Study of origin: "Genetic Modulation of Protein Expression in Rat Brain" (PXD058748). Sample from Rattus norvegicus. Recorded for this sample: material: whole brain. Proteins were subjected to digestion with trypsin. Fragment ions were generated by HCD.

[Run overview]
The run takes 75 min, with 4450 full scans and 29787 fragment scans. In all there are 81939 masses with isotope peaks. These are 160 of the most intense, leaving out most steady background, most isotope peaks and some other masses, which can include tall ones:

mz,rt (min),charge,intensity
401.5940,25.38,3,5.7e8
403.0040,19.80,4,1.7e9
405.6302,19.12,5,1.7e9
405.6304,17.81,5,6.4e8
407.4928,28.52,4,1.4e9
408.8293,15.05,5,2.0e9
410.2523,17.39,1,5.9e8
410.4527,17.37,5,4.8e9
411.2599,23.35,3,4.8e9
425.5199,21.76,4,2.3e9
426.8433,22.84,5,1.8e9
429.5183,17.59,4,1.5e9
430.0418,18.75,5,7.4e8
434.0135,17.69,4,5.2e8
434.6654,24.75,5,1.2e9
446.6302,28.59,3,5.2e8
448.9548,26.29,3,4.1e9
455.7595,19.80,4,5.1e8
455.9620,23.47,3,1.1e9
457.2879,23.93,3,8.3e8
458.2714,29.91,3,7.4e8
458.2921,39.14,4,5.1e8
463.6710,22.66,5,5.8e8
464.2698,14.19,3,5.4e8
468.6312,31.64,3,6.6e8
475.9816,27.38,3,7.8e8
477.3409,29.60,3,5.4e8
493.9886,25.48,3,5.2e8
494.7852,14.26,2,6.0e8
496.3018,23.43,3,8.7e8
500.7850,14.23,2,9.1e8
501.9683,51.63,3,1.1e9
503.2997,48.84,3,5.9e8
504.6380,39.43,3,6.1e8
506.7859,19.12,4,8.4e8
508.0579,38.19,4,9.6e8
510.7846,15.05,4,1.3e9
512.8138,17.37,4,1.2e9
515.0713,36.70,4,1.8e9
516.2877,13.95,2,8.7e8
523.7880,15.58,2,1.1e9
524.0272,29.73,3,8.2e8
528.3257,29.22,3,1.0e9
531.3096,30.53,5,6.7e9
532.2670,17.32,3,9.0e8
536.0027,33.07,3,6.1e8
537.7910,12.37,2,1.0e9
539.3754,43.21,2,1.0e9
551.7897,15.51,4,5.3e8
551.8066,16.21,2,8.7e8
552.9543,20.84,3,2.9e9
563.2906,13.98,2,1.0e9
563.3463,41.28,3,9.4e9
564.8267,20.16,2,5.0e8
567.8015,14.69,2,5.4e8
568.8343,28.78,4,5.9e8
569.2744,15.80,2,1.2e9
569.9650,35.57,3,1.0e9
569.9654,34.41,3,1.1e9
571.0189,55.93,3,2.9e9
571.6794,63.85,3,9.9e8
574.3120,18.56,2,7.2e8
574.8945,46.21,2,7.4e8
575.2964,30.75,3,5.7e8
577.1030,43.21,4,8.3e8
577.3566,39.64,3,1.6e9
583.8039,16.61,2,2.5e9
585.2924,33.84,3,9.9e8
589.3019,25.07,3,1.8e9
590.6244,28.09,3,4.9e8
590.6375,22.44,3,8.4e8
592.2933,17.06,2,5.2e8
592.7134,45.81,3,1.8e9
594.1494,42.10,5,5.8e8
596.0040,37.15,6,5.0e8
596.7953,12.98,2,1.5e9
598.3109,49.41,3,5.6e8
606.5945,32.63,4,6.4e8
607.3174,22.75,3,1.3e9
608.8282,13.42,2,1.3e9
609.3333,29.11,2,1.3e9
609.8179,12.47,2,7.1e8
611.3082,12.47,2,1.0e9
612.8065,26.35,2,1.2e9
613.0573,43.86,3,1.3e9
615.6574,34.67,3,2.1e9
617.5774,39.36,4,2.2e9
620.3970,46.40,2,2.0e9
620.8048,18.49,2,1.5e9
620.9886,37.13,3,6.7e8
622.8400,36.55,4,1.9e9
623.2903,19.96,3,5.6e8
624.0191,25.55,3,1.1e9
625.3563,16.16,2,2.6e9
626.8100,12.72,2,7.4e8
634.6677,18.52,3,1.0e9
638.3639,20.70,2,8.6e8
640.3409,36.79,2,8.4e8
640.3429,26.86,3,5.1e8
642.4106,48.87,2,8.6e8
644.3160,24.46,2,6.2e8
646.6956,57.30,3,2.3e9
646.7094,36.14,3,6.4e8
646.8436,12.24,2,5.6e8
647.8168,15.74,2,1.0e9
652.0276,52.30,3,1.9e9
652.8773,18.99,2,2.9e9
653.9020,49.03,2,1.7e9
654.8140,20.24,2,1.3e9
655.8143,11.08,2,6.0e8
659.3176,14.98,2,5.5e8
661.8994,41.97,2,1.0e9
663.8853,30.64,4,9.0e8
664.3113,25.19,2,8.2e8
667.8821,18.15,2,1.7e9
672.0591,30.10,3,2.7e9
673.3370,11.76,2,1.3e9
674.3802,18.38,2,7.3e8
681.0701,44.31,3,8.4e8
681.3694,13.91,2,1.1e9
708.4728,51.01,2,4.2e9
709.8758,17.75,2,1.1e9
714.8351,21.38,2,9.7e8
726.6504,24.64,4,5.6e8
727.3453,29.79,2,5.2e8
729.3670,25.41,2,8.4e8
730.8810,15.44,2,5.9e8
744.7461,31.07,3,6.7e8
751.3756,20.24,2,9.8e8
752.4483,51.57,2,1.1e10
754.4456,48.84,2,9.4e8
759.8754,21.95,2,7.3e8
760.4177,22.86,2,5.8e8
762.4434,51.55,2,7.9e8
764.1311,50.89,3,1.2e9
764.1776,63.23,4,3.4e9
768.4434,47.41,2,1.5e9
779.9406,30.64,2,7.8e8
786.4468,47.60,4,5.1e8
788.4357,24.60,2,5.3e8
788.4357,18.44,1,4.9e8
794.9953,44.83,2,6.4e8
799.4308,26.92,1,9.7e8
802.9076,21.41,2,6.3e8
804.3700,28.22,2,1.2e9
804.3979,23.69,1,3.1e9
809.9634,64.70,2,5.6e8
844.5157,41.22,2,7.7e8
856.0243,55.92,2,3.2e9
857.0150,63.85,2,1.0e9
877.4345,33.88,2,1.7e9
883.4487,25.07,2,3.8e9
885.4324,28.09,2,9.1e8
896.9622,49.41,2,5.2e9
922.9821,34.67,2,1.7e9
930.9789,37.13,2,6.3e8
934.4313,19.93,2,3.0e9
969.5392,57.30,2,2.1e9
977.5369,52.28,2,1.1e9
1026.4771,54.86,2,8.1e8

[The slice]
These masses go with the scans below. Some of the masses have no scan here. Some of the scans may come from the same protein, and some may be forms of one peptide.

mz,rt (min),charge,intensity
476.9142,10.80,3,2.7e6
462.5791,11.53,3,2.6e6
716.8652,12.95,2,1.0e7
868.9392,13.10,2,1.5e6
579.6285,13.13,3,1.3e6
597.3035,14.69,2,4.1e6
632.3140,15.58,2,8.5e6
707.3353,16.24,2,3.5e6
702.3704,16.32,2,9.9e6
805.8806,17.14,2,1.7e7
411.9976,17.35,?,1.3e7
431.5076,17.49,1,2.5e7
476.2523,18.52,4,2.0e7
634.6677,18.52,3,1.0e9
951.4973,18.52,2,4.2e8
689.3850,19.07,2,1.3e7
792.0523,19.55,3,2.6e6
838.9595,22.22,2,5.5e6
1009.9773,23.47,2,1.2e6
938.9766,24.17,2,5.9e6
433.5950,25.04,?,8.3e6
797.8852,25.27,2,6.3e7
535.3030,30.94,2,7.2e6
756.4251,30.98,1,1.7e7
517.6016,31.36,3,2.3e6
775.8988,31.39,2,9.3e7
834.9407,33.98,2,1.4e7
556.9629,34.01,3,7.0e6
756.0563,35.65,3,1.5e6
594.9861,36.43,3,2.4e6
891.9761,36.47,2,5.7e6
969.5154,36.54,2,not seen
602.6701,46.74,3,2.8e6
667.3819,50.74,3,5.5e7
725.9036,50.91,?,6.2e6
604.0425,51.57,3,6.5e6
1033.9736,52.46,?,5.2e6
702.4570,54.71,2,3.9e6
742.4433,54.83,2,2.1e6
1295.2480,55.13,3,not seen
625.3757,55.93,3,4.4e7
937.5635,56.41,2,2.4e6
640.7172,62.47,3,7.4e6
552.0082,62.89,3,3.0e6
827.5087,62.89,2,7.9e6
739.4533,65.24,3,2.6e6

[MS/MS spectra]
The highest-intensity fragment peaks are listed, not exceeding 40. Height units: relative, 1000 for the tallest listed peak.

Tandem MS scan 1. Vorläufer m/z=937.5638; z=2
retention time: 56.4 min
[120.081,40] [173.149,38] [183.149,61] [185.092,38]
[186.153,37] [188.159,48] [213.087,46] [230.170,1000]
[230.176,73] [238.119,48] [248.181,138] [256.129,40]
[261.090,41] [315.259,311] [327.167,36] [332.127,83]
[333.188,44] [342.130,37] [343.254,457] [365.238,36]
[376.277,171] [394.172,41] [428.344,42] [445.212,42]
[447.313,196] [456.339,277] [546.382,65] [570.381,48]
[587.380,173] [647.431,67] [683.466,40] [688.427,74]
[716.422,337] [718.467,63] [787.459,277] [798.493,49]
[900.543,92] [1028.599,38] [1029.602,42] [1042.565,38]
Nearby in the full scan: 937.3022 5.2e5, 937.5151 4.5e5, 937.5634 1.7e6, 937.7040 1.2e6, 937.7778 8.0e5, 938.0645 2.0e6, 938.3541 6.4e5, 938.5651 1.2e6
Explained peaks:
- 376.277: y1
- 447.313: y2
- 546.382: y3
- 647.431: y4
- 718.467: y5
- 343.254: b1
- 456.339: b2
- 587.380: b3
- 716.422: b4
- 787.459: b5
- 900.543: b6
- 1028.599: b7
- 315.259: a1
- 428.344: a2
- 688.427: a4
- 261.090: int(ME)
- 332.127: int(MEA)
- 445.212: int(IMEA)
- 230.170: intact tag
- 1029.602: b7 isotope
Peptide: [+229.1629]-IIMEAIQQATVAK[+229.1629] - 0.99

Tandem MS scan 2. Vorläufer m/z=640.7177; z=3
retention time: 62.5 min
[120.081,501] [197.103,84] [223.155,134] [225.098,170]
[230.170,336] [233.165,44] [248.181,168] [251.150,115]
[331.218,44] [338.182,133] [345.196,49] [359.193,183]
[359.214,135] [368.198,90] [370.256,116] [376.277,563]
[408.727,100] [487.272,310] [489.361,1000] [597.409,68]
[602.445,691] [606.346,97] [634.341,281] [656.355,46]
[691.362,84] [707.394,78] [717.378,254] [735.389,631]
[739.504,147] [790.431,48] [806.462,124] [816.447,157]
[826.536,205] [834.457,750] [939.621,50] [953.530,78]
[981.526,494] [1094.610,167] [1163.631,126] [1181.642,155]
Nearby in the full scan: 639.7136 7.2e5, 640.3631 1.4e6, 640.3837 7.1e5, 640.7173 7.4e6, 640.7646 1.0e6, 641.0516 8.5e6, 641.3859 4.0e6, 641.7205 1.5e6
Explained peaks:
- 376.277: y1
- 489.361: y2
- 602.445: y3
- 739.504: y4
- 370.256: y4^2
- 826.536: y5
- 939.621: y6
- 359.214: b1
- 487.272: b2
- 634.341: b3
- 735.389: b4
- 834.457: b5
- 981.526: b6
- 1094.610: b7
- 1181.642: b8
- 717.378: b4-H2O
- 816.447: b5-H2O
- 1163.631: b8-H2O
- 707.394: b10-H2O^2
- 331.218: a1
- 606.346: a3
- 806.462: a5
- 953.530: a6
- 197.103: int(SH-CO)
- 223.155: int(HL-CO)
- 225.098: int(SH)
- 251.150: int(HL)
- 338.182: int(LSH)
- 120.081: imm(F)
- 230.170: intact tag
Peptide: [+229.1629]-EQFTVFLSHLLK[+229.1629] - 0.99

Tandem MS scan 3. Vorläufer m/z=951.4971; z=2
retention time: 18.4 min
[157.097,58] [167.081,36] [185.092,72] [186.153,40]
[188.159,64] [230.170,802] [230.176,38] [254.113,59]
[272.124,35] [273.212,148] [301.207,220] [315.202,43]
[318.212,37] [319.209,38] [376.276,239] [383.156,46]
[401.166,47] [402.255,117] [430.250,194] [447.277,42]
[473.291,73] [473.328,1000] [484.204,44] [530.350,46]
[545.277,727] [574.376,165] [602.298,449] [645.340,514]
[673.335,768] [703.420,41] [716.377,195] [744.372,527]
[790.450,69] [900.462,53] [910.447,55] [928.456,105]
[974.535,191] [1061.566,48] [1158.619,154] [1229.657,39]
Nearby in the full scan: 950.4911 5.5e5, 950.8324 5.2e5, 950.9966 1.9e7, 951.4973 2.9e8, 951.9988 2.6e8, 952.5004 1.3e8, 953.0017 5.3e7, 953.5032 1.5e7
Explained peaks:
- 376.276: y1
- 473.328: y2
- 574.376: y3
- 703.420: y4
- 790.450: y5
- 974.535: y7
- 1061.566: y8
- 1158.619: y9
- 1229.657: y10
- 301.207: b1
- 430.250: b2
- 545.277: b3
- 602.298: b4
- 673.335: b5
- 744.372: b6
- 928.456: b8
- 910.447: b8-H2O
- 273.212: a1
- 402.255: a2
- 645.340: a5
- 716.377: a6
- 900.462: a8
- 157.097: int(PS-CO)
- 167.081: int(PS-H2O)
- 185.092: int(PS)
- 254.113: int(SPS-H2O)
- 272.124: int(SPS)
- 401.166: int(PSSE)
- 230.170: intact tag
Peptide: [+229.1629]-AEDGAAPSPSSETPK[+229.1629] - 0.99

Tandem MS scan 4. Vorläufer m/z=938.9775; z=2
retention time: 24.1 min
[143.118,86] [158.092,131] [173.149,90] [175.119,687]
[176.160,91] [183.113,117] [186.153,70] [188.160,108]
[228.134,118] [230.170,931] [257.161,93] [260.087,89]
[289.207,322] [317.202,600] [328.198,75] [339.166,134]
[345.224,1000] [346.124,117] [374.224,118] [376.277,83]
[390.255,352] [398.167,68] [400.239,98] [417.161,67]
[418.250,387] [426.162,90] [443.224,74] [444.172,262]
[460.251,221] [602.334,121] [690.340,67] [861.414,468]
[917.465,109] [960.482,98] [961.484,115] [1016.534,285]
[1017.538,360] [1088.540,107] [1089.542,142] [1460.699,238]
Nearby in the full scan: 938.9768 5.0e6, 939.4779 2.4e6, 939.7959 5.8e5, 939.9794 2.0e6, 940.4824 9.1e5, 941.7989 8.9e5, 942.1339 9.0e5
Explained peaks:
- 175.119: y1
- 345.224: y3
- 460.251: y4
- 690.340: y6
- 917.465: y8
- 1016.534: y9
- 317.202: b1
- 418.250: b2
- 602.334: b4
- 861.414: b7
- 960.482: b8
- 1088.540: b9
- 158.092: y1-NH3
- 257.161: y2-NH3
- 328.198: y3-NH3
- 443.224: y4-NH3
- 400.239: b2-H2O
- 289.207: a1
- 390.255: a2
- 228.134: int(VQ)
- 260.087: int(SGD)
- 346.124: int(TED)
- 417.161: int(TEDA)
- 444.172: int(PSSGD)
- 230.170: intact tag
- 961.484: b8 isotope
- 1017.538: y9 isotope
- 1089.542: b9 isotope
Peptide: [+229.1629]-STPSSGDVQVTEDAVR - 0.99

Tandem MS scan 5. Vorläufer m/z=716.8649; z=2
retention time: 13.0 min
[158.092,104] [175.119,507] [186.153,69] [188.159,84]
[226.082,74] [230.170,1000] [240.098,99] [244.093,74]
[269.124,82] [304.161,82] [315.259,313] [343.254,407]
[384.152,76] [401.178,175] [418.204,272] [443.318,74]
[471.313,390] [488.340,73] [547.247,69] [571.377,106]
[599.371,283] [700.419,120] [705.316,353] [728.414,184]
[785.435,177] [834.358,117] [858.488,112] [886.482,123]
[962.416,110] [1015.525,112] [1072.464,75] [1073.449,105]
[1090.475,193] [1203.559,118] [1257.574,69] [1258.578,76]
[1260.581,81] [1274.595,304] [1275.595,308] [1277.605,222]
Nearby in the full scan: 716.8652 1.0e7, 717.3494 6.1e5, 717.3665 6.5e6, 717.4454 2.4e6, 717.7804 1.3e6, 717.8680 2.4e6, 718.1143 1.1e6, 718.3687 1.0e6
Explained peaks:
- 175.119: y1
- 304.161: y2
- 418.204: y3
- 547.247: y4
- 705.316: y6
- 834.358: y7
- 962.416: y8
- 1090.475: y9
- 343.254: b1
- 471.313: b2
- 599.371: b3
- 728.414: b4
- 785.435: b5
- 886.482: b6
- 1015.525: b7
- 158.092: y1-NH3
- 401.178: y3-NH3
- 1072.464: y9-H2O
- 1073.449: y9-NH3
- 315.259: a1
- 443.318: a2
- 571.377: a3
- 700.419: a4
- 858.488: a6
- 226.082: int(EN-H2O)
- 244.093: int(EN)
- 230.170: intact tag
Peptide: [+229.1629]-LQQEGTENER - 0.99

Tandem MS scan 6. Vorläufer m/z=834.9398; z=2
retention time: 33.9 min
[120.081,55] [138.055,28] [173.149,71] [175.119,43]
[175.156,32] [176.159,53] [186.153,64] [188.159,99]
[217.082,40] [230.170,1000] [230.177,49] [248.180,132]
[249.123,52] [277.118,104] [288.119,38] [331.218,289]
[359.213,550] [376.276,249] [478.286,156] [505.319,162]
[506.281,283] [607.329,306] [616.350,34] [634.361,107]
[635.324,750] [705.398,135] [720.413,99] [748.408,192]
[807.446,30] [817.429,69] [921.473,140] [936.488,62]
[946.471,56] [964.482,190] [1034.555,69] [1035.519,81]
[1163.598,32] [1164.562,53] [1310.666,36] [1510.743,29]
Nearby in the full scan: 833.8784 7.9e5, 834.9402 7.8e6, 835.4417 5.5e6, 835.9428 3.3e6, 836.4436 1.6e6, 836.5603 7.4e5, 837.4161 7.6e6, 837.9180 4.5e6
Explained peaks:
- 376.276: y1
- 505.319: y2
- 634.361: y3
- 705.398: y4
- 921.473: y6
- 1034.555: y7
- 1163.598: y8
- 1310.666: y9
- 359.213: b1
- 506.281: b2
- 635.324: b3
- 748.408: b4
- 964.482: b6
- 1035.519: b7
- 1164.562: b8
- 616.350: y3-H2O
- 817.429: b5-H2O
- 946.471: b6-H2O
- 331.218: a1
- 478.286: a2
- 607.329: a3
- 720.413: a4
- 936.488: a6
- 217.082: int(SE)
- 249.123: int(FE-CO)
- 277.118: int(FE)
- 288.119: int(SEA)
- 120.081: imm(F)
- 230.170: intact tag
Peptide: [+229.1629]-EFEISEAEEK[+229.1629] - 0.99

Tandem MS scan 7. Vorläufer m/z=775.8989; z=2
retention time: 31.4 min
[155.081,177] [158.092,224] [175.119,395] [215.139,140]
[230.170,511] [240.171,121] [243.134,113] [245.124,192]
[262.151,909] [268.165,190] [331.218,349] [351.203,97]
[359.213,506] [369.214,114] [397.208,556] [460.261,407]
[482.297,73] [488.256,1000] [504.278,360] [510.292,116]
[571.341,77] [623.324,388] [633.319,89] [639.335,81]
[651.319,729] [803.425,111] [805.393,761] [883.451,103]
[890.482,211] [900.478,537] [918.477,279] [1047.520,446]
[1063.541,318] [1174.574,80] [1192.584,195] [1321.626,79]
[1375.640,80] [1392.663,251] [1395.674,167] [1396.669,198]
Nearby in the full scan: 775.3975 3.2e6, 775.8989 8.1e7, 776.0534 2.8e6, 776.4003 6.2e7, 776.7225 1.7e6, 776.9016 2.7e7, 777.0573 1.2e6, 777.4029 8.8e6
Explained peaks:
- 175.119: y1
- 262.151: y2
- 504.278: y4
- 633.319: y5
- 803.425: y7
- 900.478: y8
- 1063.541: y9
- 1192.584: y10
- 359.213: b1
- 488.256: b2
- 651.319: b3
- 805.393: b5
- 918.477: b6
- 1047.520: b7
- 158.092: y1-NH3
- 245.124: y2-NH3
- 883.451: y8-NH3
- 1174.574: y10-H2O
- 331.218: a1
- 460.261: a2
- 623.324: a3
- 890.482: a6
- 155.081: int(PG)
- 215.139: int(IE-CO)
- 243.134: int(IE)
- 268.165: int(PGI)
- 397.208: int(PGIE)
- 510.292: int(PGIEI)
- 639.335: int(PGIEIE)
- 230.170: intact tag
Peptide: [+229.1629]-EEYPGIEIESR - 0.99

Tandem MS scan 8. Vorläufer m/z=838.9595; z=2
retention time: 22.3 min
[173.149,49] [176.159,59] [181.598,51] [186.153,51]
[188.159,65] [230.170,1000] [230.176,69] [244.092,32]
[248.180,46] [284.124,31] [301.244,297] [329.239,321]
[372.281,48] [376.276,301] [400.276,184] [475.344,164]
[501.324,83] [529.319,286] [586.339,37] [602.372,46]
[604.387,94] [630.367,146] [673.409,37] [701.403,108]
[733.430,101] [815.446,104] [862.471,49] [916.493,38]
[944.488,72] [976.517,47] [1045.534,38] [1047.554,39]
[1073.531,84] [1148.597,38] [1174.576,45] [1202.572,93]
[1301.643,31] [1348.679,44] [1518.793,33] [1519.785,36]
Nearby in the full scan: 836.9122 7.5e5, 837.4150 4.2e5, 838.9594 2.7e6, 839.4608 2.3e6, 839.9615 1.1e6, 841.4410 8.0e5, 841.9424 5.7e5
Explained peaks:
- 376.276: y1
- 475.344: y2
- 604.387: y3
- 733.430: y4
- 862.471: y5
- 976.517: y6
- 1047.554: y7
- 1148.597: y8
- 1348.679: y10
- 329.239: b1
- 400.276: b2
- 529.319: b3
- 630.367: b4
- 701.403: b5
- 815.446: b6
- 944.488: b7
- 1073.531: b8
- 1202.572: b9
- 1301.643: b10
- 301.244: a1
- 372.281: a2
- 501.324: a3
- 602.372: a4
- 673.409: a5
- 916.493: a7
- 1045.534: a8
- 1174.576: a9
- 244.092: int(NE)
- 230.170: intact tag
Peptide: [+229.1629]-VAETANEEEVK[+229.1629] - 0.99

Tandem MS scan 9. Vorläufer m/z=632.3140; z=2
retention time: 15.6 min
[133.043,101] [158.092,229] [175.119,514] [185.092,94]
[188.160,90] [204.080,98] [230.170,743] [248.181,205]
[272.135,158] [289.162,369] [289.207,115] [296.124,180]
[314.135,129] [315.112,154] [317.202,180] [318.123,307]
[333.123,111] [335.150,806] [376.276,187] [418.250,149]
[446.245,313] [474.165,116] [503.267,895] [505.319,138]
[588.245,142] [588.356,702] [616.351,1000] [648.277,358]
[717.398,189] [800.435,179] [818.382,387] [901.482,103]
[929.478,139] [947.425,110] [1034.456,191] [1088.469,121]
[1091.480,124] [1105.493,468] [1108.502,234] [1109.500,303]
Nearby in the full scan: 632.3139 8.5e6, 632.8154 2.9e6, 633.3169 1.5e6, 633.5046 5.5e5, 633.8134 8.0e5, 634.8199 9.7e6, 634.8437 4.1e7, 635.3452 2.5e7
Explained peaks:
- 175.119: y1
- 335.150: y2
- 648.277: y5
- 818.382: y7
- 947.425: y8
- 317.202: b1
- 446.245: b2
- 503.267: b3
- 616.351: b4
- 800.435: b6
- 929.478: b7
- 158.092: y1-NH3
- 318.123: y2-NH3
- 289.207: a1
- 418.250: a2
- 588.356: a4
- 901.482: a7
- 185.092: int(PS)
- 296.124: int(PSE-H2O)
- 314.135: int(PSE)
- 474.165: int(PSEC[+57.0215])
- 133.043: imm(C(cam))
- 230.170: intact tag
Peptide: [+229.1629]-SEGLPSEC[+57.0215]R - 0.99

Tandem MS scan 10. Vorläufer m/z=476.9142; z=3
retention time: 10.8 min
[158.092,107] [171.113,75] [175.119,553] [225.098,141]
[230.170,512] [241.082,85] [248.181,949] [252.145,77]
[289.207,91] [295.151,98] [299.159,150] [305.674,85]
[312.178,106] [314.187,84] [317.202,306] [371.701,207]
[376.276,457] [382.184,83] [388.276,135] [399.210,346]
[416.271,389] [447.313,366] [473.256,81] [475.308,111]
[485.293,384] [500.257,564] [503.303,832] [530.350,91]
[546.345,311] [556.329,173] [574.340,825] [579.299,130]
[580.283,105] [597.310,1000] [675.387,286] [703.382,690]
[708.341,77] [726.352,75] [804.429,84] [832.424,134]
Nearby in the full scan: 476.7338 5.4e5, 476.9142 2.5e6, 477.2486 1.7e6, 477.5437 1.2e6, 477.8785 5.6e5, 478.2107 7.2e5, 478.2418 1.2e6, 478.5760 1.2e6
Explained peaks:
- 175.119: y1
- 312.178: y2
- 399.210: y3
- 500.257: y4
- 597.310: y5
- 299.159: y5^2
- 726.352: y6
- 317.202: b1
- 416.271: b2
- 503.303: b3
- 574.340: b4
- 703.382: b5
- 832.424: b6
- 158.092: y1-NH3
- 295.151: y2-NH3
- 382.184: y3-NH3
- 579.299: y5-H2O
- 580.283: y5-NH3
- 708.341: y6-H2O
- 485.293: b3-H2O
- 556.329: b4-H2O
- 289.207: a1
- 388.276: a2
- 475.308: a3
- 546.345: a4
- 675.387: a5
- 804.429: a6
- 225.098: int(SH)
- 230.170: intact tag
Peptide: [+229.1629]-SVSAEEPTSHR - 0.99

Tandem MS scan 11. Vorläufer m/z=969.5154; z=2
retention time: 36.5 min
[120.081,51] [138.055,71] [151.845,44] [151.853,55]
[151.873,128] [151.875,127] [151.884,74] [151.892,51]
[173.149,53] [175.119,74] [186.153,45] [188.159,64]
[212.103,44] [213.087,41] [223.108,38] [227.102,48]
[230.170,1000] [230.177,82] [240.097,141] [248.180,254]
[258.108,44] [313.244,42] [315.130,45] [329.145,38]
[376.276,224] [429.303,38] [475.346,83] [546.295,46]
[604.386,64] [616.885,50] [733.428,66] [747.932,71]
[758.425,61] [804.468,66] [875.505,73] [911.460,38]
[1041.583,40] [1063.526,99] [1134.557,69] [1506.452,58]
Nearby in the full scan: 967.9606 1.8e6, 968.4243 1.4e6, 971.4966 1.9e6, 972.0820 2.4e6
Explained peaks:
- 376.276: y1
- 475.346: y2
- 604.386: y3
- 733.428: y4
- 804.468: y5
- 875.505: y6
- 616.885: y7^2
- 747.932: y9^2
- 258.108: b2
- 329.145: b3
- 1063.526: b7
- 1134.557: b8
- 240.097: b2-H2O
- 315.130: int(QAD)
- 120.081: imm(F)
- 230.170: intact tag
Peptide: [+42.0106]-SQADFDK[+229.1629]AAEEVK[+229.1629] - 0.99

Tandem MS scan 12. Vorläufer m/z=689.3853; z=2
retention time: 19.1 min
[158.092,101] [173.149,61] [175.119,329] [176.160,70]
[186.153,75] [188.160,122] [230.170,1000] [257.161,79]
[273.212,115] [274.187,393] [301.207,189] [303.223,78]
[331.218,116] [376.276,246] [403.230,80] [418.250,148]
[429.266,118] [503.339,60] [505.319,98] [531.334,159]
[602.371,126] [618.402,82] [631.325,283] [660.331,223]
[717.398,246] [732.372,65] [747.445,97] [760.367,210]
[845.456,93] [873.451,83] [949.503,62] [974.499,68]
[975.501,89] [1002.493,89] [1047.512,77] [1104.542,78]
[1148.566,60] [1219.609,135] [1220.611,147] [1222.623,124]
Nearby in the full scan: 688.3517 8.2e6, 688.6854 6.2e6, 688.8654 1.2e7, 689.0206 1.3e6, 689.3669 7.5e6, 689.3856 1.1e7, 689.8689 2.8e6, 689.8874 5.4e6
Explained peaks:
- 376.276: y1
- 505.319: y2
- 618.402: y3
- 747.445: y4
- 949.503: y6
- 301.207: b1
- 429.266: b2
- 631.325: b4
- 760.367: b5
- 873.451: b6
- 1002.493: b7
- 273.212: a1
- 732.372: a5
- 230.170: intact tag
Peptide: [+229.1629]-AQSDELEK[+229.1629] - 0.99
Probably co-isolated: [+229.1629]-TSLADQEEVR (2+, m/z 688.87): y1 175.119, y2 274.187, y3 403.230, b2 418.250, b3 531.334, b4 602.371, y5 660.331, b5 717.398, b6 845.456, b7 974.499

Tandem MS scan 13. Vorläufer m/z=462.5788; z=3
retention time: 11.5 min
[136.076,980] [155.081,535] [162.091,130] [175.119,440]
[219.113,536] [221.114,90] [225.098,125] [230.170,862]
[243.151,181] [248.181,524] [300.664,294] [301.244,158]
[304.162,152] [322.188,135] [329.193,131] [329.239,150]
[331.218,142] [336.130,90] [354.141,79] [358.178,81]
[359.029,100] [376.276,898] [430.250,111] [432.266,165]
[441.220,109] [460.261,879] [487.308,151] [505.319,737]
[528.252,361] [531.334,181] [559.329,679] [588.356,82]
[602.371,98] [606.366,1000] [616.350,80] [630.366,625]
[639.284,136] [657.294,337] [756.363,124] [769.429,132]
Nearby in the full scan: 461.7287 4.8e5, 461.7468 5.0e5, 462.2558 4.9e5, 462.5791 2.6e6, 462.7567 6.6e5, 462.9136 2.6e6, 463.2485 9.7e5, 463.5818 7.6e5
Explained peaks:
- 175.119: y1
- 304.162: y2
- 441.220: y3
- 221.114: y3^2
- 528.252: y4
- 657.294: y5
- 756.363: y6
- 331.218: b1
- 460.261: b2
- 559.329: b3
- 630.366: b4
- 639.284: y5-H2O
- 432.266: a2
- 531.334: a3
- 602.371: a4
- 336.130: int(ESH-H2O)
- 354.141: int(ESH)
- 230.170: intact tag
Peptide: [+229.1629]-TEVAVESHER - 0.99

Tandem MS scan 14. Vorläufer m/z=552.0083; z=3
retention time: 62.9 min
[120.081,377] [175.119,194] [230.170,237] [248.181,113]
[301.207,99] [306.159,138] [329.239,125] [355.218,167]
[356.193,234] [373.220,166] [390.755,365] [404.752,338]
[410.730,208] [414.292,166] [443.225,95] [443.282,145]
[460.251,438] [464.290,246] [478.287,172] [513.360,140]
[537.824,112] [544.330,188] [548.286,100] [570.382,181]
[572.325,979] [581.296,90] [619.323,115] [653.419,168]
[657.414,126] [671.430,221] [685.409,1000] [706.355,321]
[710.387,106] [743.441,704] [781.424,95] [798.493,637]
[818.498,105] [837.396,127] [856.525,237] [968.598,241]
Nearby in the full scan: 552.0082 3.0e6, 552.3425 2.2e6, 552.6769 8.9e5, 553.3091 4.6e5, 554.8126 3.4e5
Explained peaks:
- 175.119: y1
- 373.220: y3
- 460.251: y4
- 743.441: y7
- 856.525: y8
- 329.239: b1
- 443.282: b2
- 572.325: b3
- 685.409: b4
- 798.493: b5
- 968.598: b7
- 356.193: y3-NH3
- 443.225: y4-NH3
- 544.330: a3
- 657.414: a4
- 230.170: intact tag
Peptide: [+229.1629]-VNELLLGILSPTR - 0.99

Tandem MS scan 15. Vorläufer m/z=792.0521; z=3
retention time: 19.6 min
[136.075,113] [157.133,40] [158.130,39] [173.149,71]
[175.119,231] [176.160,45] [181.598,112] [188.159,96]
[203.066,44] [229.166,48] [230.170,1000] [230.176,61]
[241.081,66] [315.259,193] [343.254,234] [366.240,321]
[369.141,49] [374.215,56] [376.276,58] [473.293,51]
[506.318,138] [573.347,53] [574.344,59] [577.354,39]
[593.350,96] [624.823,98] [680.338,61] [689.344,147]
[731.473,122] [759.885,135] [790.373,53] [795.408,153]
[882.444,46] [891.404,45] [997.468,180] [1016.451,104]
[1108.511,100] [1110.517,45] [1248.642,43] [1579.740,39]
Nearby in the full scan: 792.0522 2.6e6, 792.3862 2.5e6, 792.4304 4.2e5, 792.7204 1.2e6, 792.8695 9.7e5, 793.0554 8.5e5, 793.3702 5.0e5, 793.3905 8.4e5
Explained peaks:
- 175.119: y1
- 374.215: y3
- 731.473: y4
- 366.240: y4^2
- 1248.642: y9
- 624.823: y9^2
- 689.344: y10^2
- 1579.740: y12
- 790.373: y12^2
- 891.404: y14^2
- 1016.451: y16^2
- 343.254: b1
- 506.318: b2
- 593.350: b3
- 795.408: b5
- 882.444: b6
- 997.468: b7
- 680.338: y10-H2O^2
- 315.259: a1
- 203.066: int(SD)
- 473.293: int(DK[+229.1629])
- 136.075: imm(Y)
- 230.170: intact tag
Peptide: [+229.1629]-IYSSDSDEGSEEDK[+229.1629]AQR - 0.99

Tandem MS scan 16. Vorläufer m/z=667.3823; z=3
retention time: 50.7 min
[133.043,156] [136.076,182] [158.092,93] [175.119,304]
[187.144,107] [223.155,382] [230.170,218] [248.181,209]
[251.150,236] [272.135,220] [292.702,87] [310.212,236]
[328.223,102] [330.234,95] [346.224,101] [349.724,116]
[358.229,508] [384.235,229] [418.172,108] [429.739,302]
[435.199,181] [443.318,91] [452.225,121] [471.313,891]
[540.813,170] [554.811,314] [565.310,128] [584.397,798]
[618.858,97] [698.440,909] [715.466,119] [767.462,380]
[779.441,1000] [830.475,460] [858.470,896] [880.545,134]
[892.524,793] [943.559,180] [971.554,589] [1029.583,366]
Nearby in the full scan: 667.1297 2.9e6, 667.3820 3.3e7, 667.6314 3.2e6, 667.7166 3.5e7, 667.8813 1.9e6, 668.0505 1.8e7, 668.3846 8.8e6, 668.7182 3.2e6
Explained peaks:
- 175.119: y1
- 452.225: y3
- 565.310: y4
- 779.441: y6
- 892.524: y7
- 1029.583: y8
- 358.229: b1
- 471.313: b2
- 584.397: b3
- 698.440: b4
- 858.470: b5
- 971.554: b6
- 554.811: b7^2
- 158.092: y1-NH3
- 272.135: y2-NH3
- 435.199: y3-NH3
- 330.234: a1
- 443.318: a2
- 830.475: a5
- 943.559: a6
- 223.155: int(LH-CO)
- 251.150: int(LH)
- 310.212: int(IIT-H2O)
- 328.223: int(IIT)
- 133.043: imm(C(cam))
- 136.076: imm(Y)
- 230.170: intact tag
Peptide: [+229.1629]-QLLNC[+57.0215]LHIITLYNR - 0.99

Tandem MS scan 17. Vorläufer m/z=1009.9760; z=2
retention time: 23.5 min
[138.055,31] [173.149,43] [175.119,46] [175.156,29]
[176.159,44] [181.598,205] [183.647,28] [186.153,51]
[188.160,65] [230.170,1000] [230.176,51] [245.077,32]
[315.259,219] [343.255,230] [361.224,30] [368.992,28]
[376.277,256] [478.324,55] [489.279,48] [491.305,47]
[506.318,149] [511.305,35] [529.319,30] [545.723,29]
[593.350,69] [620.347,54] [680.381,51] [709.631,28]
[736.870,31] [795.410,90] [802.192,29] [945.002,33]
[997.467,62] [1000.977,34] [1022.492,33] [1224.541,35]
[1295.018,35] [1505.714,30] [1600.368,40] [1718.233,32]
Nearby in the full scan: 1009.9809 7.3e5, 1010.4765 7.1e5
Against scan 15, this peptide measures about 355.20 Da lighter. Shared peaks include scan 15's b1, b2, b3, b5 and b7. Shifted by that mass: scan 15's y4 to 376.277 (y1 here), y12 to 1224.541 (y9 here).
Explained peaks:
- 376.277: y1
- 491.305: y2
- 620.347: y3
- 1022.492: y7
- 1224.541: y9
- 343.255: b1
- 506.318: b2
- 593.350: b3
- 680.381: b4
- 795.410: b5
- 997.467: b7
- 315.259: a1
- 478.324: a2
- 1000.977: precursor-H2O^2
- 230.170: intact tag
Peptide: [+229.1629]-IYSSDSDEGSEEDK[+229.1629] - 0.99

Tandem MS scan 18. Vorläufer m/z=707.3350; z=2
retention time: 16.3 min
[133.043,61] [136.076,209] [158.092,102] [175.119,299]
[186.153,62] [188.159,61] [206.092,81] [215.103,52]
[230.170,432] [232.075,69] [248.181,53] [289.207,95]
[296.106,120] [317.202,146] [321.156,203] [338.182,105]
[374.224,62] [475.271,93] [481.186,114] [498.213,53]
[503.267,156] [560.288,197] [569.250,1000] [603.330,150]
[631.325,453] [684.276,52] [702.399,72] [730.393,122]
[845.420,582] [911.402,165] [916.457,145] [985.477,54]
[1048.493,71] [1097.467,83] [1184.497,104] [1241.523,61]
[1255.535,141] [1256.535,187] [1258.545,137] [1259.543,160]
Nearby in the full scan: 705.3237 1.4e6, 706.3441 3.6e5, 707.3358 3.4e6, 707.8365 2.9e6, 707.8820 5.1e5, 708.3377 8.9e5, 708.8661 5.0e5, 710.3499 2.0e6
Explained peaks:
- 175.119: y1
- 338.182: y2
- 498.213: y3
- 569.250: y4
- 684.276: y5
- 911.402: y8
- 1097.467: y10
- 317.202: b1
- 374.224: b2
- 503.267: b3
- 560.288: b4
- 631.325: b5
- 730.393: b6
- 845.420: b7
- 916.457: b8
- 158.092: y1-NH3
- 321.156: y2-NH3
- 481.186: y3-NH3
- 289.207: a1
- 475.271: a3
- 603.330: a5
- 702.399: a6
- 215.103: int(VD)
- 232.075: int(AC[+57.0215])
- 133.043: imm(C(cam))
- 136.076: imm(Y)
- 230.170: intact tag
Peptide: [+229.1629]-SGEGAVDAC[+57.0215]YR - 0.99

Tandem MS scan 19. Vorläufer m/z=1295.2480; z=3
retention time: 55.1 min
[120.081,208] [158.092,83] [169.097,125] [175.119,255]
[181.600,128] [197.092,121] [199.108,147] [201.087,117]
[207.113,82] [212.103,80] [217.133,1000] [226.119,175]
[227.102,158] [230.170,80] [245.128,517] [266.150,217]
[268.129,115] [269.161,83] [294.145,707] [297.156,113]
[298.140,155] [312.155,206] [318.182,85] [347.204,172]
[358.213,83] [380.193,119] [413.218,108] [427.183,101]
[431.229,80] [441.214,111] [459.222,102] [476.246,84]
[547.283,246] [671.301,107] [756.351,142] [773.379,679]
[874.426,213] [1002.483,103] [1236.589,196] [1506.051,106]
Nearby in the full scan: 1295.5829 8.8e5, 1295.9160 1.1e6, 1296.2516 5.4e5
Explained peaks:
- 175.119: y1
- 347.204: y3
- 476.246: y4
- 547.283: y5
- 773.379: y7
- 874.426: y8
- 1002.483: y9
- 1236.589: y11
- 312.155: b3
- 459.222: b4
- 158.092: y1-NH3
- 756.351: y7-NH3
- 197.092: b2-H2O
- 294.145: b3-H2O
- 441.214: b4-H2O
- 431.229: a4
- 169.097: int(PA)
- 199.108: int(TP)
- 201.087: int(EA)
- 217.133: int(PF-CO)
- 226.119: int(PAG)
- 227.102: int(PE)
- 245.128: int(PF)
- 297.156: int(PAGA)
- 298.140: int(PEA)
- 358.213: int(PFL)
- 427.183: int(PEAE)
- 120.081: imm(F)
Peptide: [+42.0106]-ATPFLPAGATTGDSGGELSSGDDSGDLESFQTPEAEATR - 0.90

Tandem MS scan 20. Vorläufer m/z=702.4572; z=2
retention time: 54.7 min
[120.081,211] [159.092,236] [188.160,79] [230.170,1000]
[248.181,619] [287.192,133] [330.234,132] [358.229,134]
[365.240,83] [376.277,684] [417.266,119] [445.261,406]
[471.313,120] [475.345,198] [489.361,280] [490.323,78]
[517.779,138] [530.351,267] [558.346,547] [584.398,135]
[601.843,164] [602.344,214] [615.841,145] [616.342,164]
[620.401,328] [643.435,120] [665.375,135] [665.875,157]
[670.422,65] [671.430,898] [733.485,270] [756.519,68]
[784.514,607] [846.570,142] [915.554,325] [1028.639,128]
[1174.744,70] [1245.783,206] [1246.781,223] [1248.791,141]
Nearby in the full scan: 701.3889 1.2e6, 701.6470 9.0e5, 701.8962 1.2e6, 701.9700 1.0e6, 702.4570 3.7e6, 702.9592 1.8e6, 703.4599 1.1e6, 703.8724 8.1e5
Explained peaks:
- 376.277: y1
- 489.361: y2
- 620.401: y3
- 733.485: y4
- 846.570: y5
- 287.192: b1
- 358.229: b2
- 445.261: b3
- 558.346: b4
- 671.430: b5
- 784.514: b6
- 915.554: b7
- 1028.639: b8
- 330.234: a2
- 417.266: a3
- 530.351: a4
- 643.435: a5
- 756.519: a6
- 230.170: intact tag
Peptide: [+229.1629]-GASLLLMLK[+229.1629] - 0.99

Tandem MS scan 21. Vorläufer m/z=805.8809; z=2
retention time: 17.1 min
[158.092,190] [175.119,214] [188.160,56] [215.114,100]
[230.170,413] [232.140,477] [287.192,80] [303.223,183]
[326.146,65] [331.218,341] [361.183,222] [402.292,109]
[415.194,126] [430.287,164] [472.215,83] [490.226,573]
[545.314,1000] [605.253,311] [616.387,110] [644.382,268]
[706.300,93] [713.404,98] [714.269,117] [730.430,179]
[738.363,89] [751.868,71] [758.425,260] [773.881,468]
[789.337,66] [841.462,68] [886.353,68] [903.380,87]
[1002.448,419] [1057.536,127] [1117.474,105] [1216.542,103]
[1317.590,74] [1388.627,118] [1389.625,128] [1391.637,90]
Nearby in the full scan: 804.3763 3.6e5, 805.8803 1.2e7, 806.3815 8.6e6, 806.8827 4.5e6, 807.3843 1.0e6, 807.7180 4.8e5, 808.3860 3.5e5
Explained peaks:
- 175.119: y1
- 232.140: y2
- 361.183: y3
- 490.226: y4
- 605.253: y5
- 706.300: y6
- 331.218: b1
- 430.287: b2
- 545.314: b3
- 644.382: b4
- 758.425: b5
- 158.092: y1-NH3
- 215.114: y2-NH3
- 472.215: y4-H2O
- 789.337: y7-CH4SO
- 903.380: y8-CH4SO
- 1002.448: y9-CH4SO
- 1117.474: y10-CH4SO
- 1216.542: y11-CH4SO
- 841.462: b6-CH4SO
- 1057.536: b8-CH4SO
- 303.223: a1
- 402.292: a2
- 616.387: a4
- 730.430: a5
- 773.881: precursor-CH4SO^2
- 230.170: intact tag
Peptide: [+229.1629]-TVDVNM[+15.9949]TDEEGR - 0.99

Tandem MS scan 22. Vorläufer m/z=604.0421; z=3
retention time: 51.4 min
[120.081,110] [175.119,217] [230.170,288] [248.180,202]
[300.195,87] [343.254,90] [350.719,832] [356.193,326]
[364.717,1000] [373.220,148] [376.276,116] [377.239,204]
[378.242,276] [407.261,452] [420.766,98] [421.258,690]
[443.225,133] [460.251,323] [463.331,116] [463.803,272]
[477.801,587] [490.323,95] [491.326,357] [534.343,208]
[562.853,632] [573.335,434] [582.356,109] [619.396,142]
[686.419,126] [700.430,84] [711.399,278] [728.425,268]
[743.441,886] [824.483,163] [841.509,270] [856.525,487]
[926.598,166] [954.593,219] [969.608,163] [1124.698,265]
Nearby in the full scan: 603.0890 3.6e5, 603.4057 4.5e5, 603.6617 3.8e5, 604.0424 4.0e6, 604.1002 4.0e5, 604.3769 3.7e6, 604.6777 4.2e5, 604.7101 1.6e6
Against scan 14, the neutral mass is about 156.10 Da heavier. Shared peaks include scan 14's y1, y3, y4, y7 and y8. Shifted by that mass: scan 14's b3 to 728.425 (b4 here), b4 to 841.509 (b5 here), b5 to 954.593 (b6 here), b7 to 1124.698 (b8 here).
Explained peaks:
- 175.119: y1
- 373.220: y3
- 460.251: y4
- 573.335: y5
- 686.419: y6
- 743.441: y7
- 856.525: y8
- 969.608: y9
- 300.195: b3^2
- 728.425: b4
- 364.717: b4^2
- 841.509: b5
- 421.258: b5^2
- 954.593: b6
- 477.801: b6^2
- 534.343: b7^2
- 1124.698: b8
- 562.853: b8^2
- 619.396: b9^2
- 356.193: y3-NH3
- 443.225: y4-NH3
- 582.356: b3-NH3
- 711.399: b4-NH3
- 824.483: b5-NH3
- 700.430: a4
- 926.598: a6
- 230.170: intact tag
Peptide: [+229.1629]-RVNELLLGILSPTR - 0.99

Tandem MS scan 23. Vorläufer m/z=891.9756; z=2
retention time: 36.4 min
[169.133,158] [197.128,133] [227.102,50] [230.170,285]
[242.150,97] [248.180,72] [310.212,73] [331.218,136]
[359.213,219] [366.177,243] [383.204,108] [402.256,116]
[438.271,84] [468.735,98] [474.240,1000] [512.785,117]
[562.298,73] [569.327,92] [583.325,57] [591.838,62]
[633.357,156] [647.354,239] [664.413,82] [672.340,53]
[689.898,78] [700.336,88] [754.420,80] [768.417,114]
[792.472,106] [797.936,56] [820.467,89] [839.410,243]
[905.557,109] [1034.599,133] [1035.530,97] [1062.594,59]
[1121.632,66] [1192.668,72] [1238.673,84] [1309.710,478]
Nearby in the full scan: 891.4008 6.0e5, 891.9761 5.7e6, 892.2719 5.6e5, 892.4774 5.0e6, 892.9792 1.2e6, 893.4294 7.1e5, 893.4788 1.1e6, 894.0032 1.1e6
Explained peaks:
- 1309.710: y12
- 359.213: b1
- 474.240: b2
- 700.336: b4
- 583.325: b8^2
- 647.354: b9^2
- 768.417: b11^2
- 839.410: b5-NH3
- 1035.530: b7-NH3
- 331.218: a1
- 672.340: a4
- 169.133: int(PV-CO)
- 197.128: int(PV)
- 227.102: int(PE)
- 242.150: int(LQ)
- 310.212: int(PVL)
- 383.204: int(PER)
- 438.271: int(PVLQ)
- 230.170: intact tag
Peptide: [+229.1629]-EDPERPVLQIESAA - 0.90

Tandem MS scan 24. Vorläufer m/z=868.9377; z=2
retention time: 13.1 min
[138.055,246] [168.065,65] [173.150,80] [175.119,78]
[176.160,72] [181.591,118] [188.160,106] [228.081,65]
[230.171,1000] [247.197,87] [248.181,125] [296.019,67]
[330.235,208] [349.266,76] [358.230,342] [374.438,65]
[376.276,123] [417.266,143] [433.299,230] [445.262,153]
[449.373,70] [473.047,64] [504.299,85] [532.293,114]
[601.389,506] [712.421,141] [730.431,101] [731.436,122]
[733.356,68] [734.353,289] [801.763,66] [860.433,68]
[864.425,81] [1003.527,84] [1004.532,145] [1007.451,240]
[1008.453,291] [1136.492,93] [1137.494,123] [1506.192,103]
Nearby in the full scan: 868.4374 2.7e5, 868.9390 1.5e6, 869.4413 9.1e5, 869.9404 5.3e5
Explained peaks:
- 376.276: y1
- 433.299: y2
- 601.389: y4
- 730.431: y5
- 1003.527: y8
- 358.230: b1
- 445.262: b2
- 532.293: b3
- 734.353: b5
- 1007.451: b8
- 1136.492: b9
- 712.421: y5-H2O
- 330.235: a1
- 417.266: a2
- 504.299: a3
- 860.433: precursor-NH3^2
- 230.171: intact tag
- 1008.453: b8 isotope
- 1137.494: b9 isotope
Peptide: [+229.1629]-QSSSDGTDEPAGK[+229.1629] - 0.99

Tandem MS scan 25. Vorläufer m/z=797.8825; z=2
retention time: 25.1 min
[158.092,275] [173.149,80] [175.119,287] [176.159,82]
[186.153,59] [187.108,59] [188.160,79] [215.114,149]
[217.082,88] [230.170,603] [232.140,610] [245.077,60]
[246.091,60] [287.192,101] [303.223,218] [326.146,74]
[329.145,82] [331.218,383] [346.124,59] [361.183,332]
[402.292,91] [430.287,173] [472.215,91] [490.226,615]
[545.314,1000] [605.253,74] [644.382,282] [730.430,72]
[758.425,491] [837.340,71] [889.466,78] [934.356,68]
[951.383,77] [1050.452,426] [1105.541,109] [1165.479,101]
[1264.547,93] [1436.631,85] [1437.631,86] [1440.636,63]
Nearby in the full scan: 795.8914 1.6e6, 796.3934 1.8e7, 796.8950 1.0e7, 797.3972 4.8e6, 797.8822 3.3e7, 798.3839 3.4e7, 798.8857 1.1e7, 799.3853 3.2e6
Compared with scan 21, the neutral mass is about 16.00 Da lighter. Shared peaks include scan 21's b3, b4, b5, y1, y2, y3, y4 and y5.
Explained peaks:
- 175.119: y1
- 232.140: y2
- 361.183: y3
- 490.226: y4
- 605.253: y5
- 837.340: y7
- 951.383: y8
- 1050.452: y9
- 1165.479: y10
- 1264.547: y11
- 331.218: b1
- 430.287: b2
- 545.314: b3
- 644.382: b4
- 758.425: b5
- 889.466: b6
- 1105.541: b8
- 158.092: y1-NH3
- 215.114: y2-NH3
- 472.215: y4-H2O
- 934.356: y8-NH3
- 303.223: a1
- 402.292: a2
- 730.430: a5
- 217.082: int(TD)
- 245.077: int(DE)
- 246.091: int(NM)
- 329.145: int(DVN)
- 346.124: int(TDE)
- 230.170: intact tag
Peptide: [+229.1629]-TVDVNMTDEEGR - 0.99

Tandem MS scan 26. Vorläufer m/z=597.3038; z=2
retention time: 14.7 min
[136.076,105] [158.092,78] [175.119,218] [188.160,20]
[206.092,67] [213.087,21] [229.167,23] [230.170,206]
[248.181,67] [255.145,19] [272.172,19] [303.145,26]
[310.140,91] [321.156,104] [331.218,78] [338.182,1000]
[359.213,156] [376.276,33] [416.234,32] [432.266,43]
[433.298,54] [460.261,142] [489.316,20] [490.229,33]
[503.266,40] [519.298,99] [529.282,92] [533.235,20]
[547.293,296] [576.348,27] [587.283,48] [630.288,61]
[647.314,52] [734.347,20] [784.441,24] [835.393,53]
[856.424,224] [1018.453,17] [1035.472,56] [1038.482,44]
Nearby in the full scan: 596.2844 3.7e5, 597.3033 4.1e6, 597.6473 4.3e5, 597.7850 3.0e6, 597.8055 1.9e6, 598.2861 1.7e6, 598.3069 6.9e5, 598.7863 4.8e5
Explained peaks:
- 175.119: y1
- 338.182: y2
- 647.314: y5
- 734.347: y6
- 835.393: y7
- 359.213: b1
- 460.261: b2
- 547.293: b3
- 856.424: b6
- 158.092: y1-NH3
- 321.156: y2-NH3
- 533.235: y4-NH3
- 630.288: y5-NH3
- 529.282: b3-H2O
- 331.218: a1
- 432.266: a2
- 519.298: a3
- 213.087: int(PD)
- 310.140: int(PPD)
- 136.076: imm(Y)
- 230.170: intact tag
Peptide: [+229.1629]-ETSPPDYR - 0.99

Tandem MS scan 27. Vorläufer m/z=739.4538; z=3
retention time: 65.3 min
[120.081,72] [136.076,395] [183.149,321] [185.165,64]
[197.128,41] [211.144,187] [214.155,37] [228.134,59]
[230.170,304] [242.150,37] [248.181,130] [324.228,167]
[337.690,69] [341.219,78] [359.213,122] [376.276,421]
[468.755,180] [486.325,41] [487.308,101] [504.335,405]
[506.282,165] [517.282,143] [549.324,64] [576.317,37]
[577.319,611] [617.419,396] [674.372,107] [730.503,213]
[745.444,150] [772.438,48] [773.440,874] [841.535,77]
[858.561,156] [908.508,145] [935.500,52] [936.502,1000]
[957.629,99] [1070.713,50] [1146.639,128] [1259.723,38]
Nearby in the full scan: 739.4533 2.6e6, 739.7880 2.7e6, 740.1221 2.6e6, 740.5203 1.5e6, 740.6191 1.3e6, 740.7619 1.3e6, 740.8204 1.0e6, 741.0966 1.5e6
Explained peaks:
- 376.276: y1
- 504.335: y2
- 617.419: y3
- 730.503: y4
- 858.561: y5
- 957.629: y6
- 1070.713: y7
- 359.213: b1
- 506.282: b2
- 577.319: b3
- 674.372: b4
- 773.440: b5
- 936.502: b6
- 1146.639: b8
- 1259.723: b9
- 486.325: y2-H2O
- 487.308: y2-NH3
- 841.535: y5-NH3
- 549.324: a3
- 745.444: a5
- 908.508: a6
- 183.149: int(PI-CO)
- 197.128: int(PV)
- 211.144: int(PI)
- 214.155: int(QL-CO)
- 228.134: int(VQ)
- 242.150: int(QL)
- 324.228: int(PIL)
- 341.219: int(LVQ)
- 120.081: imm(F)
- 136.076: imm(Y)
- 230.170: intact tag
Peptide: [+229.1629]-EFAPVYPILVQLLQK[+229.1629] - 0.99

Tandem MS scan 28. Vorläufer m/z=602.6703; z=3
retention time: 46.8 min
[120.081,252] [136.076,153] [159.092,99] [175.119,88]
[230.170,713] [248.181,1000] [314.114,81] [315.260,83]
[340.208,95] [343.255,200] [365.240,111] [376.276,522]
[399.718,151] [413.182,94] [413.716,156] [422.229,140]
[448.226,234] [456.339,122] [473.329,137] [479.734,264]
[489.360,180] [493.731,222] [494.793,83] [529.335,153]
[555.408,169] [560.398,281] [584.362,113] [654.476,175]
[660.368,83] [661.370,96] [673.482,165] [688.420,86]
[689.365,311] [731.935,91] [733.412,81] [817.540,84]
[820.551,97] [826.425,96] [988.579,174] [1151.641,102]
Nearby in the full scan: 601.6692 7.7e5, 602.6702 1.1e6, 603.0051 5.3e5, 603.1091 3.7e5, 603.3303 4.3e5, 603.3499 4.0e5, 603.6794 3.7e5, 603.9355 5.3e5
Explained peaks:
- 376.276: y1
- 489.360: y2
- 560.398: y3
- 673.482: y4
- 820.551: y5
- 529.335: b2
- 689.365: b3
- 826.425: b4
- 413.716: b4^2
- 493.731: b5^2
- 661.370: a3
- 120.081: imm(F)
- 159.092: imm(W)
- 230.170: intact tag
Peptide: [+229.1629]-WIC[+57.0215]HC[+57.0215]FLALK[+229.1629] - 0.98

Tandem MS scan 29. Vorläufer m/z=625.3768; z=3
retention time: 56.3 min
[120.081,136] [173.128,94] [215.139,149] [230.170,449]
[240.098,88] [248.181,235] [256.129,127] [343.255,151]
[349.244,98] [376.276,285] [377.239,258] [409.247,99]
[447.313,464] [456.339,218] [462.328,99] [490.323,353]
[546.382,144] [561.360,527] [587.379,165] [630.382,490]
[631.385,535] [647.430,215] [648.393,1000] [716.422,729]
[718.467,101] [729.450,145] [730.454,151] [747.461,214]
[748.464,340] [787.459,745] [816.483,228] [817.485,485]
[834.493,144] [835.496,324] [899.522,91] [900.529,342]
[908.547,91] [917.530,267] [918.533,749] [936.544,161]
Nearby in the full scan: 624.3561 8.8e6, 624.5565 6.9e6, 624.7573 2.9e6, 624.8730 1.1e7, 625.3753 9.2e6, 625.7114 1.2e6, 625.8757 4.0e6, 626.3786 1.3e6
The same neutral mass as scan 1, at another charge and at about the same time. The peaks in common include that scan's b3, b4, b5, y1, y2, y3, y4 and y5.
Explained peaks:
- 376.276: y1
- 447.313: y2
- 546.382: y3
- 647.430: y4
- 718.467: y5
- 343.255: b1
- 456.339: b2
- 587.379: b3
- 716.422: b4
- 787.459: b5
- 230.170: intact tag
Peptide: [+229.1629]-IIMEAIQQATVAK[+229.1629] - 0.99

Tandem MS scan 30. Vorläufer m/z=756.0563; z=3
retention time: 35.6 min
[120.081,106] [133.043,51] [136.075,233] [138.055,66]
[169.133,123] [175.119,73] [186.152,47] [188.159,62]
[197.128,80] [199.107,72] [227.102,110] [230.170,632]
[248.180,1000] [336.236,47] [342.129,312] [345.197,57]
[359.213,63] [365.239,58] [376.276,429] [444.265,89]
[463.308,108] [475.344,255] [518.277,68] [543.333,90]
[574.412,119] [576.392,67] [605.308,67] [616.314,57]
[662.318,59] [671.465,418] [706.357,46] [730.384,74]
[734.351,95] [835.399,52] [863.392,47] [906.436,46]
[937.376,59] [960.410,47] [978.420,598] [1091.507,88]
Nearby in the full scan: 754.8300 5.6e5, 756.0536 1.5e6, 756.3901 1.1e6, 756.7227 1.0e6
Explained peaks:
- 376.276: y1
- 475.344: y2
- 574.412: y3
- 671.465: y4
- 336.236: y4^2
- 518.277: b3
- 605.308: b4
- 734.351: b5
- 863.392: b6
- 978.420: b7
- 1091.507: b8
- 960.410: b7-H2O
- 706.357: a5
- 835.399: a6
- 169.133: int(PV-CO)
- 197.128: int(PV)
- 199.107: int(PE-CO)
- 227.102: int(PE)
- 342.129: int(PED)
- 136.075: imm(Y)
- 230.170: intact tag
Peptide: [+229.1629]-SSNSEEDLPEDYPVVK[+229.1629] - 0.99

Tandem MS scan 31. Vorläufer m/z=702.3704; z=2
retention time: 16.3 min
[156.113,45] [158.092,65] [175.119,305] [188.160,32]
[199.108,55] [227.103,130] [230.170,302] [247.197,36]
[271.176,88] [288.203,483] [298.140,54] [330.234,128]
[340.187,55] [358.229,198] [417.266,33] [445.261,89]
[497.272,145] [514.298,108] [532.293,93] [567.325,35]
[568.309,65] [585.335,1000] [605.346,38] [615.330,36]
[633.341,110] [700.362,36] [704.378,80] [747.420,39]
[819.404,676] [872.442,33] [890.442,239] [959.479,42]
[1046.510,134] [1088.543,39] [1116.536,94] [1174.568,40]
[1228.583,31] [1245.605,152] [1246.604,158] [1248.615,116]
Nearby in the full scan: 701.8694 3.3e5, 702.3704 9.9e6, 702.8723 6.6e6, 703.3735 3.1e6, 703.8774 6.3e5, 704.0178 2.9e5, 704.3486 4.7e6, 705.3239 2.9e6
Explained peaks:
- 175.119: y1
- 288.203: y2
- 514.298: y4
- 585.335: y5
- 700.362: y6
- 872.442: y8
- 959.479: y9
- 1046.510: y10
- 358.229: b1
- 445.261: b2
- 532.293: b3
- 633.341: b4
- 704.378: b5
- 819.404: b6
- 890.442: b7
- 1116.536: b9
- 158.092: y1-NH3
- 271.176: y2-NH3
- 497.272: y4-NH3
- 567.325: y5-H2O
- 568.309: y5-NH3
- 615.330: b4-H2O
- 330.234: a1
- 417.266: a2
- 605.346: a4
- 1088.543: a9
- 199.108: int(PE-CO)
- 227.103: int(PE)
- 298.140: int(APE)
- 340.187: int(PEL)
- 230.170: intact tag
Peptide: [+229.1629]-QSSTADAPELR - 0.99

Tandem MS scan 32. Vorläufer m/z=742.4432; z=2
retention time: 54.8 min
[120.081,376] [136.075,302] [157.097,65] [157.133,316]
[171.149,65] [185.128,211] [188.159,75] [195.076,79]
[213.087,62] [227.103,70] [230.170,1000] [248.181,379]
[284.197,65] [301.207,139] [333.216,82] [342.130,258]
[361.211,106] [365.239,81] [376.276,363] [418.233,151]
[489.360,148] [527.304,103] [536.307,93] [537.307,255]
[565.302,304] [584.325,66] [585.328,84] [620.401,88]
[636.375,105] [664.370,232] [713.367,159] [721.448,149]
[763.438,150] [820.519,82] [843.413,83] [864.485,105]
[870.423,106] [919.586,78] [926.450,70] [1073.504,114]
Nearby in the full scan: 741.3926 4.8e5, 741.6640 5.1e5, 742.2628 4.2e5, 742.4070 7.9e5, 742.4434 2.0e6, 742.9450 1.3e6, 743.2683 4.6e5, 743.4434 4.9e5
Explained peaks:
- 376.276: y1
- 489.360: y2
- 620.401: y3
- 721.448: y4
- 820.519: y5
- 919.586: y6
- 361.211: b1
- 418.233: b2
- 565.302: b3
- 664.370: b4
- 763.438: b5
- 864.485: b6
- 333.216: a1
- 537.307: a3
- 636.375: a4
- 120.081: imm(F)
- 230.170: intact tag
Peptide: [+229.1629]-MGFVVTMLK[+229.1629] - 0.99

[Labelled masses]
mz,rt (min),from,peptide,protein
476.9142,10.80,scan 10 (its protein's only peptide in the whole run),[+229.1629]-SVSAEEPTSHR,Ciao3 (rests on one peptide)
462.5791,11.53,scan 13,[+229.1629]-TEVAVESHER,Dus3l
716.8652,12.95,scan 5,[+229.1629]-LQQEGTENER,Hook1
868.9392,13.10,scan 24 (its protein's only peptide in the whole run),[+229.1629]-QSSSDGTDEPAGK[+229.1629],Arb2a (rests on one peptide)
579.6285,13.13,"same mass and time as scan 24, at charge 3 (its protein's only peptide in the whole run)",[+229.1629]-QSSSDGTDEPAGK[+229.1629],Arb2a (rests on one peptide)
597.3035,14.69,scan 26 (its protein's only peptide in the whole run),[+229.1629]-ETSPPDYR,Tbc1d9b (rests on one peptide)
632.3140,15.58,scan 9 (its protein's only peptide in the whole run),[+229.1629]-SEGLPSEC[+57.0215]R,Hopx (rests on one peptide)
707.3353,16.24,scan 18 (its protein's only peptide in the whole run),[+229.1629]-SGEGAVDAC[+57.0215]YR,Klhl26 (rests on one peptide)
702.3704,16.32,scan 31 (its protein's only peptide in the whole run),[+229.1629]-QSSTADAPELR,Phkb (rests on one peptide)
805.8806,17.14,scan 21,[+229.1629]-TVDVNM[+15.9949]TDEEGR,Acbd6
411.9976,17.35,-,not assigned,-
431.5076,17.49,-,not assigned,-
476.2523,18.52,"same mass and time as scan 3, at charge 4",[+229.1629]-AEDGAAPSPSSETPK[+229.1629],Marcks
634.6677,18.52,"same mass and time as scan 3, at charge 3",[+229.1629]-AEDGAAPSPSSETPK[+229.1629],Marcks
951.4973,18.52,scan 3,[+229.1629]-AEDGAAPSPSSETPK[+229.1629],Marcks
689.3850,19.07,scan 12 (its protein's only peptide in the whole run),[+229.1629]-AQSDELEK[+229.1629],Fmn2 (rests on one peptide)
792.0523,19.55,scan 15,[+229.1629]-IYSSDSDEGSEEDK[+229.1629]AQR,Leo1
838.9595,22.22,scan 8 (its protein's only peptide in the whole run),[+229.1629]-VAETANEEEVK[+229.1629],Abce1 (rests on one peptide)
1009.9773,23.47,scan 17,[+229.1629]-IYSSDSDEGSEEDK[+229.1629],Leo1
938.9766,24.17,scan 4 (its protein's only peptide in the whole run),[+229.1629]-STPSSGDVQVTEDAVR,Gtf2f1 (rests on one peptide)
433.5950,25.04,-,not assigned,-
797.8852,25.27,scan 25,[+229.1629]-TVDVNMTDEEGR,Acbd6
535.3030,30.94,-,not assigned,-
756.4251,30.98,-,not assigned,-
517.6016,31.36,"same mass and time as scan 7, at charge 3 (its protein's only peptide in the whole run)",[+229.1629]-EEYPGIEIESR,Mien1 (rests on one peptide)
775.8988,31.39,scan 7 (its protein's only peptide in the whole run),[+229.1629]-EEYPGIEIESR,Mien1 (rests on one peptide)
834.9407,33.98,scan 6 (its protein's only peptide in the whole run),[+229.1629]-EFEISEAEEK[+229.1629],Sdc2 (rests on one peptide)
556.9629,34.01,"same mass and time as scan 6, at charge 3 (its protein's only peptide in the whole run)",[+229.1629]-EFEISEAEEK[+229.1629],Sdc2 (rests on one peptide)
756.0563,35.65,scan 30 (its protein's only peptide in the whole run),[+229.1629]-SSNSEEDLPEDYPVVK[+229.1629],Rnf39 (rests on one peptide)
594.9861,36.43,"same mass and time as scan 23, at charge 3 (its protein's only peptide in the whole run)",[+229.1629]-EDPERPVLQIESAA,Cavin3 (rests on one peptide)
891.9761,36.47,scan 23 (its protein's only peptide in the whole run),[+229.1629]-EDPERPVLQIESAA,Cavin3 (rests on one peptide)
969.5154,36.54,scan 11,[+42.0106]-SQADFDK[+229.1629]AAEEVK[+229.1629],Dbi
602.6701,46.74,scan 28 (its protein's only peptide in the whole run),[+229.1629]-WIC[+57.0215]HC[+57.0215]FLALK[+229.1629],Numbl (rests on one peptide)
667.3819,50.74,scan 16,[+229.1629]-QLLNC[+57.0215]LHIITLYNR,Pygm (or a close relative)
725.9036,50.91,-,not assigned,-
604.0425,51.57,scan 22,[+229.1629]-RVNELLLGILSPTR,Zer1
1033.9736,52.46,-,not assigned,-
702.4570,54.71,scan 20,[+229.1629]-GASLLLMLK[+229.1629],Lnpep
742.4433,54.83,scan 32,[+229.1629]-MGFVVTMLK[+229.1629],Zer1
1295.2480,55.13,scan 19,[+42.0106]-ATPFLPAGATTGDSGGELSSGDDSGDLESFQTPEAEATR,Acbd6
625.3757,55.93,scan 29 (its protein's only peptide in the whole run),[+229.1629]-IIMEAIQQATVAK[+229.1629],Pnpt1 (rests on one peptide)
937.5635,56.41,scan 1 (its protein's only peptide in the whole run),[+229.1629]-IIMEAIQQATVAK[+229.1629],Pnpt1 (rests on one peptide)
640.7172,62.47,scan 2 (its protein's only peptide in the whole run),[+229.1629]-EQFTVFLSHLLK[+229.1629],Meak7 (rests on one peptide)
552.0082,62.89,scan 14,[+229.1629]-VNELLLGILSPTR,Zer1
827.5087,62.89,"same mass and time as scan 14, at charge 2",[+229.1629]-VNELLLGILSPTR,Zer1
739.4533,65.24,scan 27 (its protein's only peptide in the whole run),[+229.1629]-EFAPVYPILVQLLQK[+229.1629],Conserved oligomeric Golgi complex subunit 5 (A6HB54) (rests on one peptide)

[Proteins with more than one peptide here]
- Scans 14, 22 and 32: 3 peptides of Zyg-11 related, cell cycle regulator (Zer1, A0ABK0LLN4). These scans cover residues 584-597 and 628-636 of its 873 residues.
- Scans 15 and 17: 2 peptides of RNA polymerase-associated protein LEO1 (Leo1, Q641X2). These scans cover residues 617-633 of its 678 residues.
- Scans 19, 21 and 25: 2 peptides of Acyl-CoA-binding domain-containing protein 6 (Acbd6, Q5RJK8). These scans cover residues 2-40 and 182-193 of its 282 residues.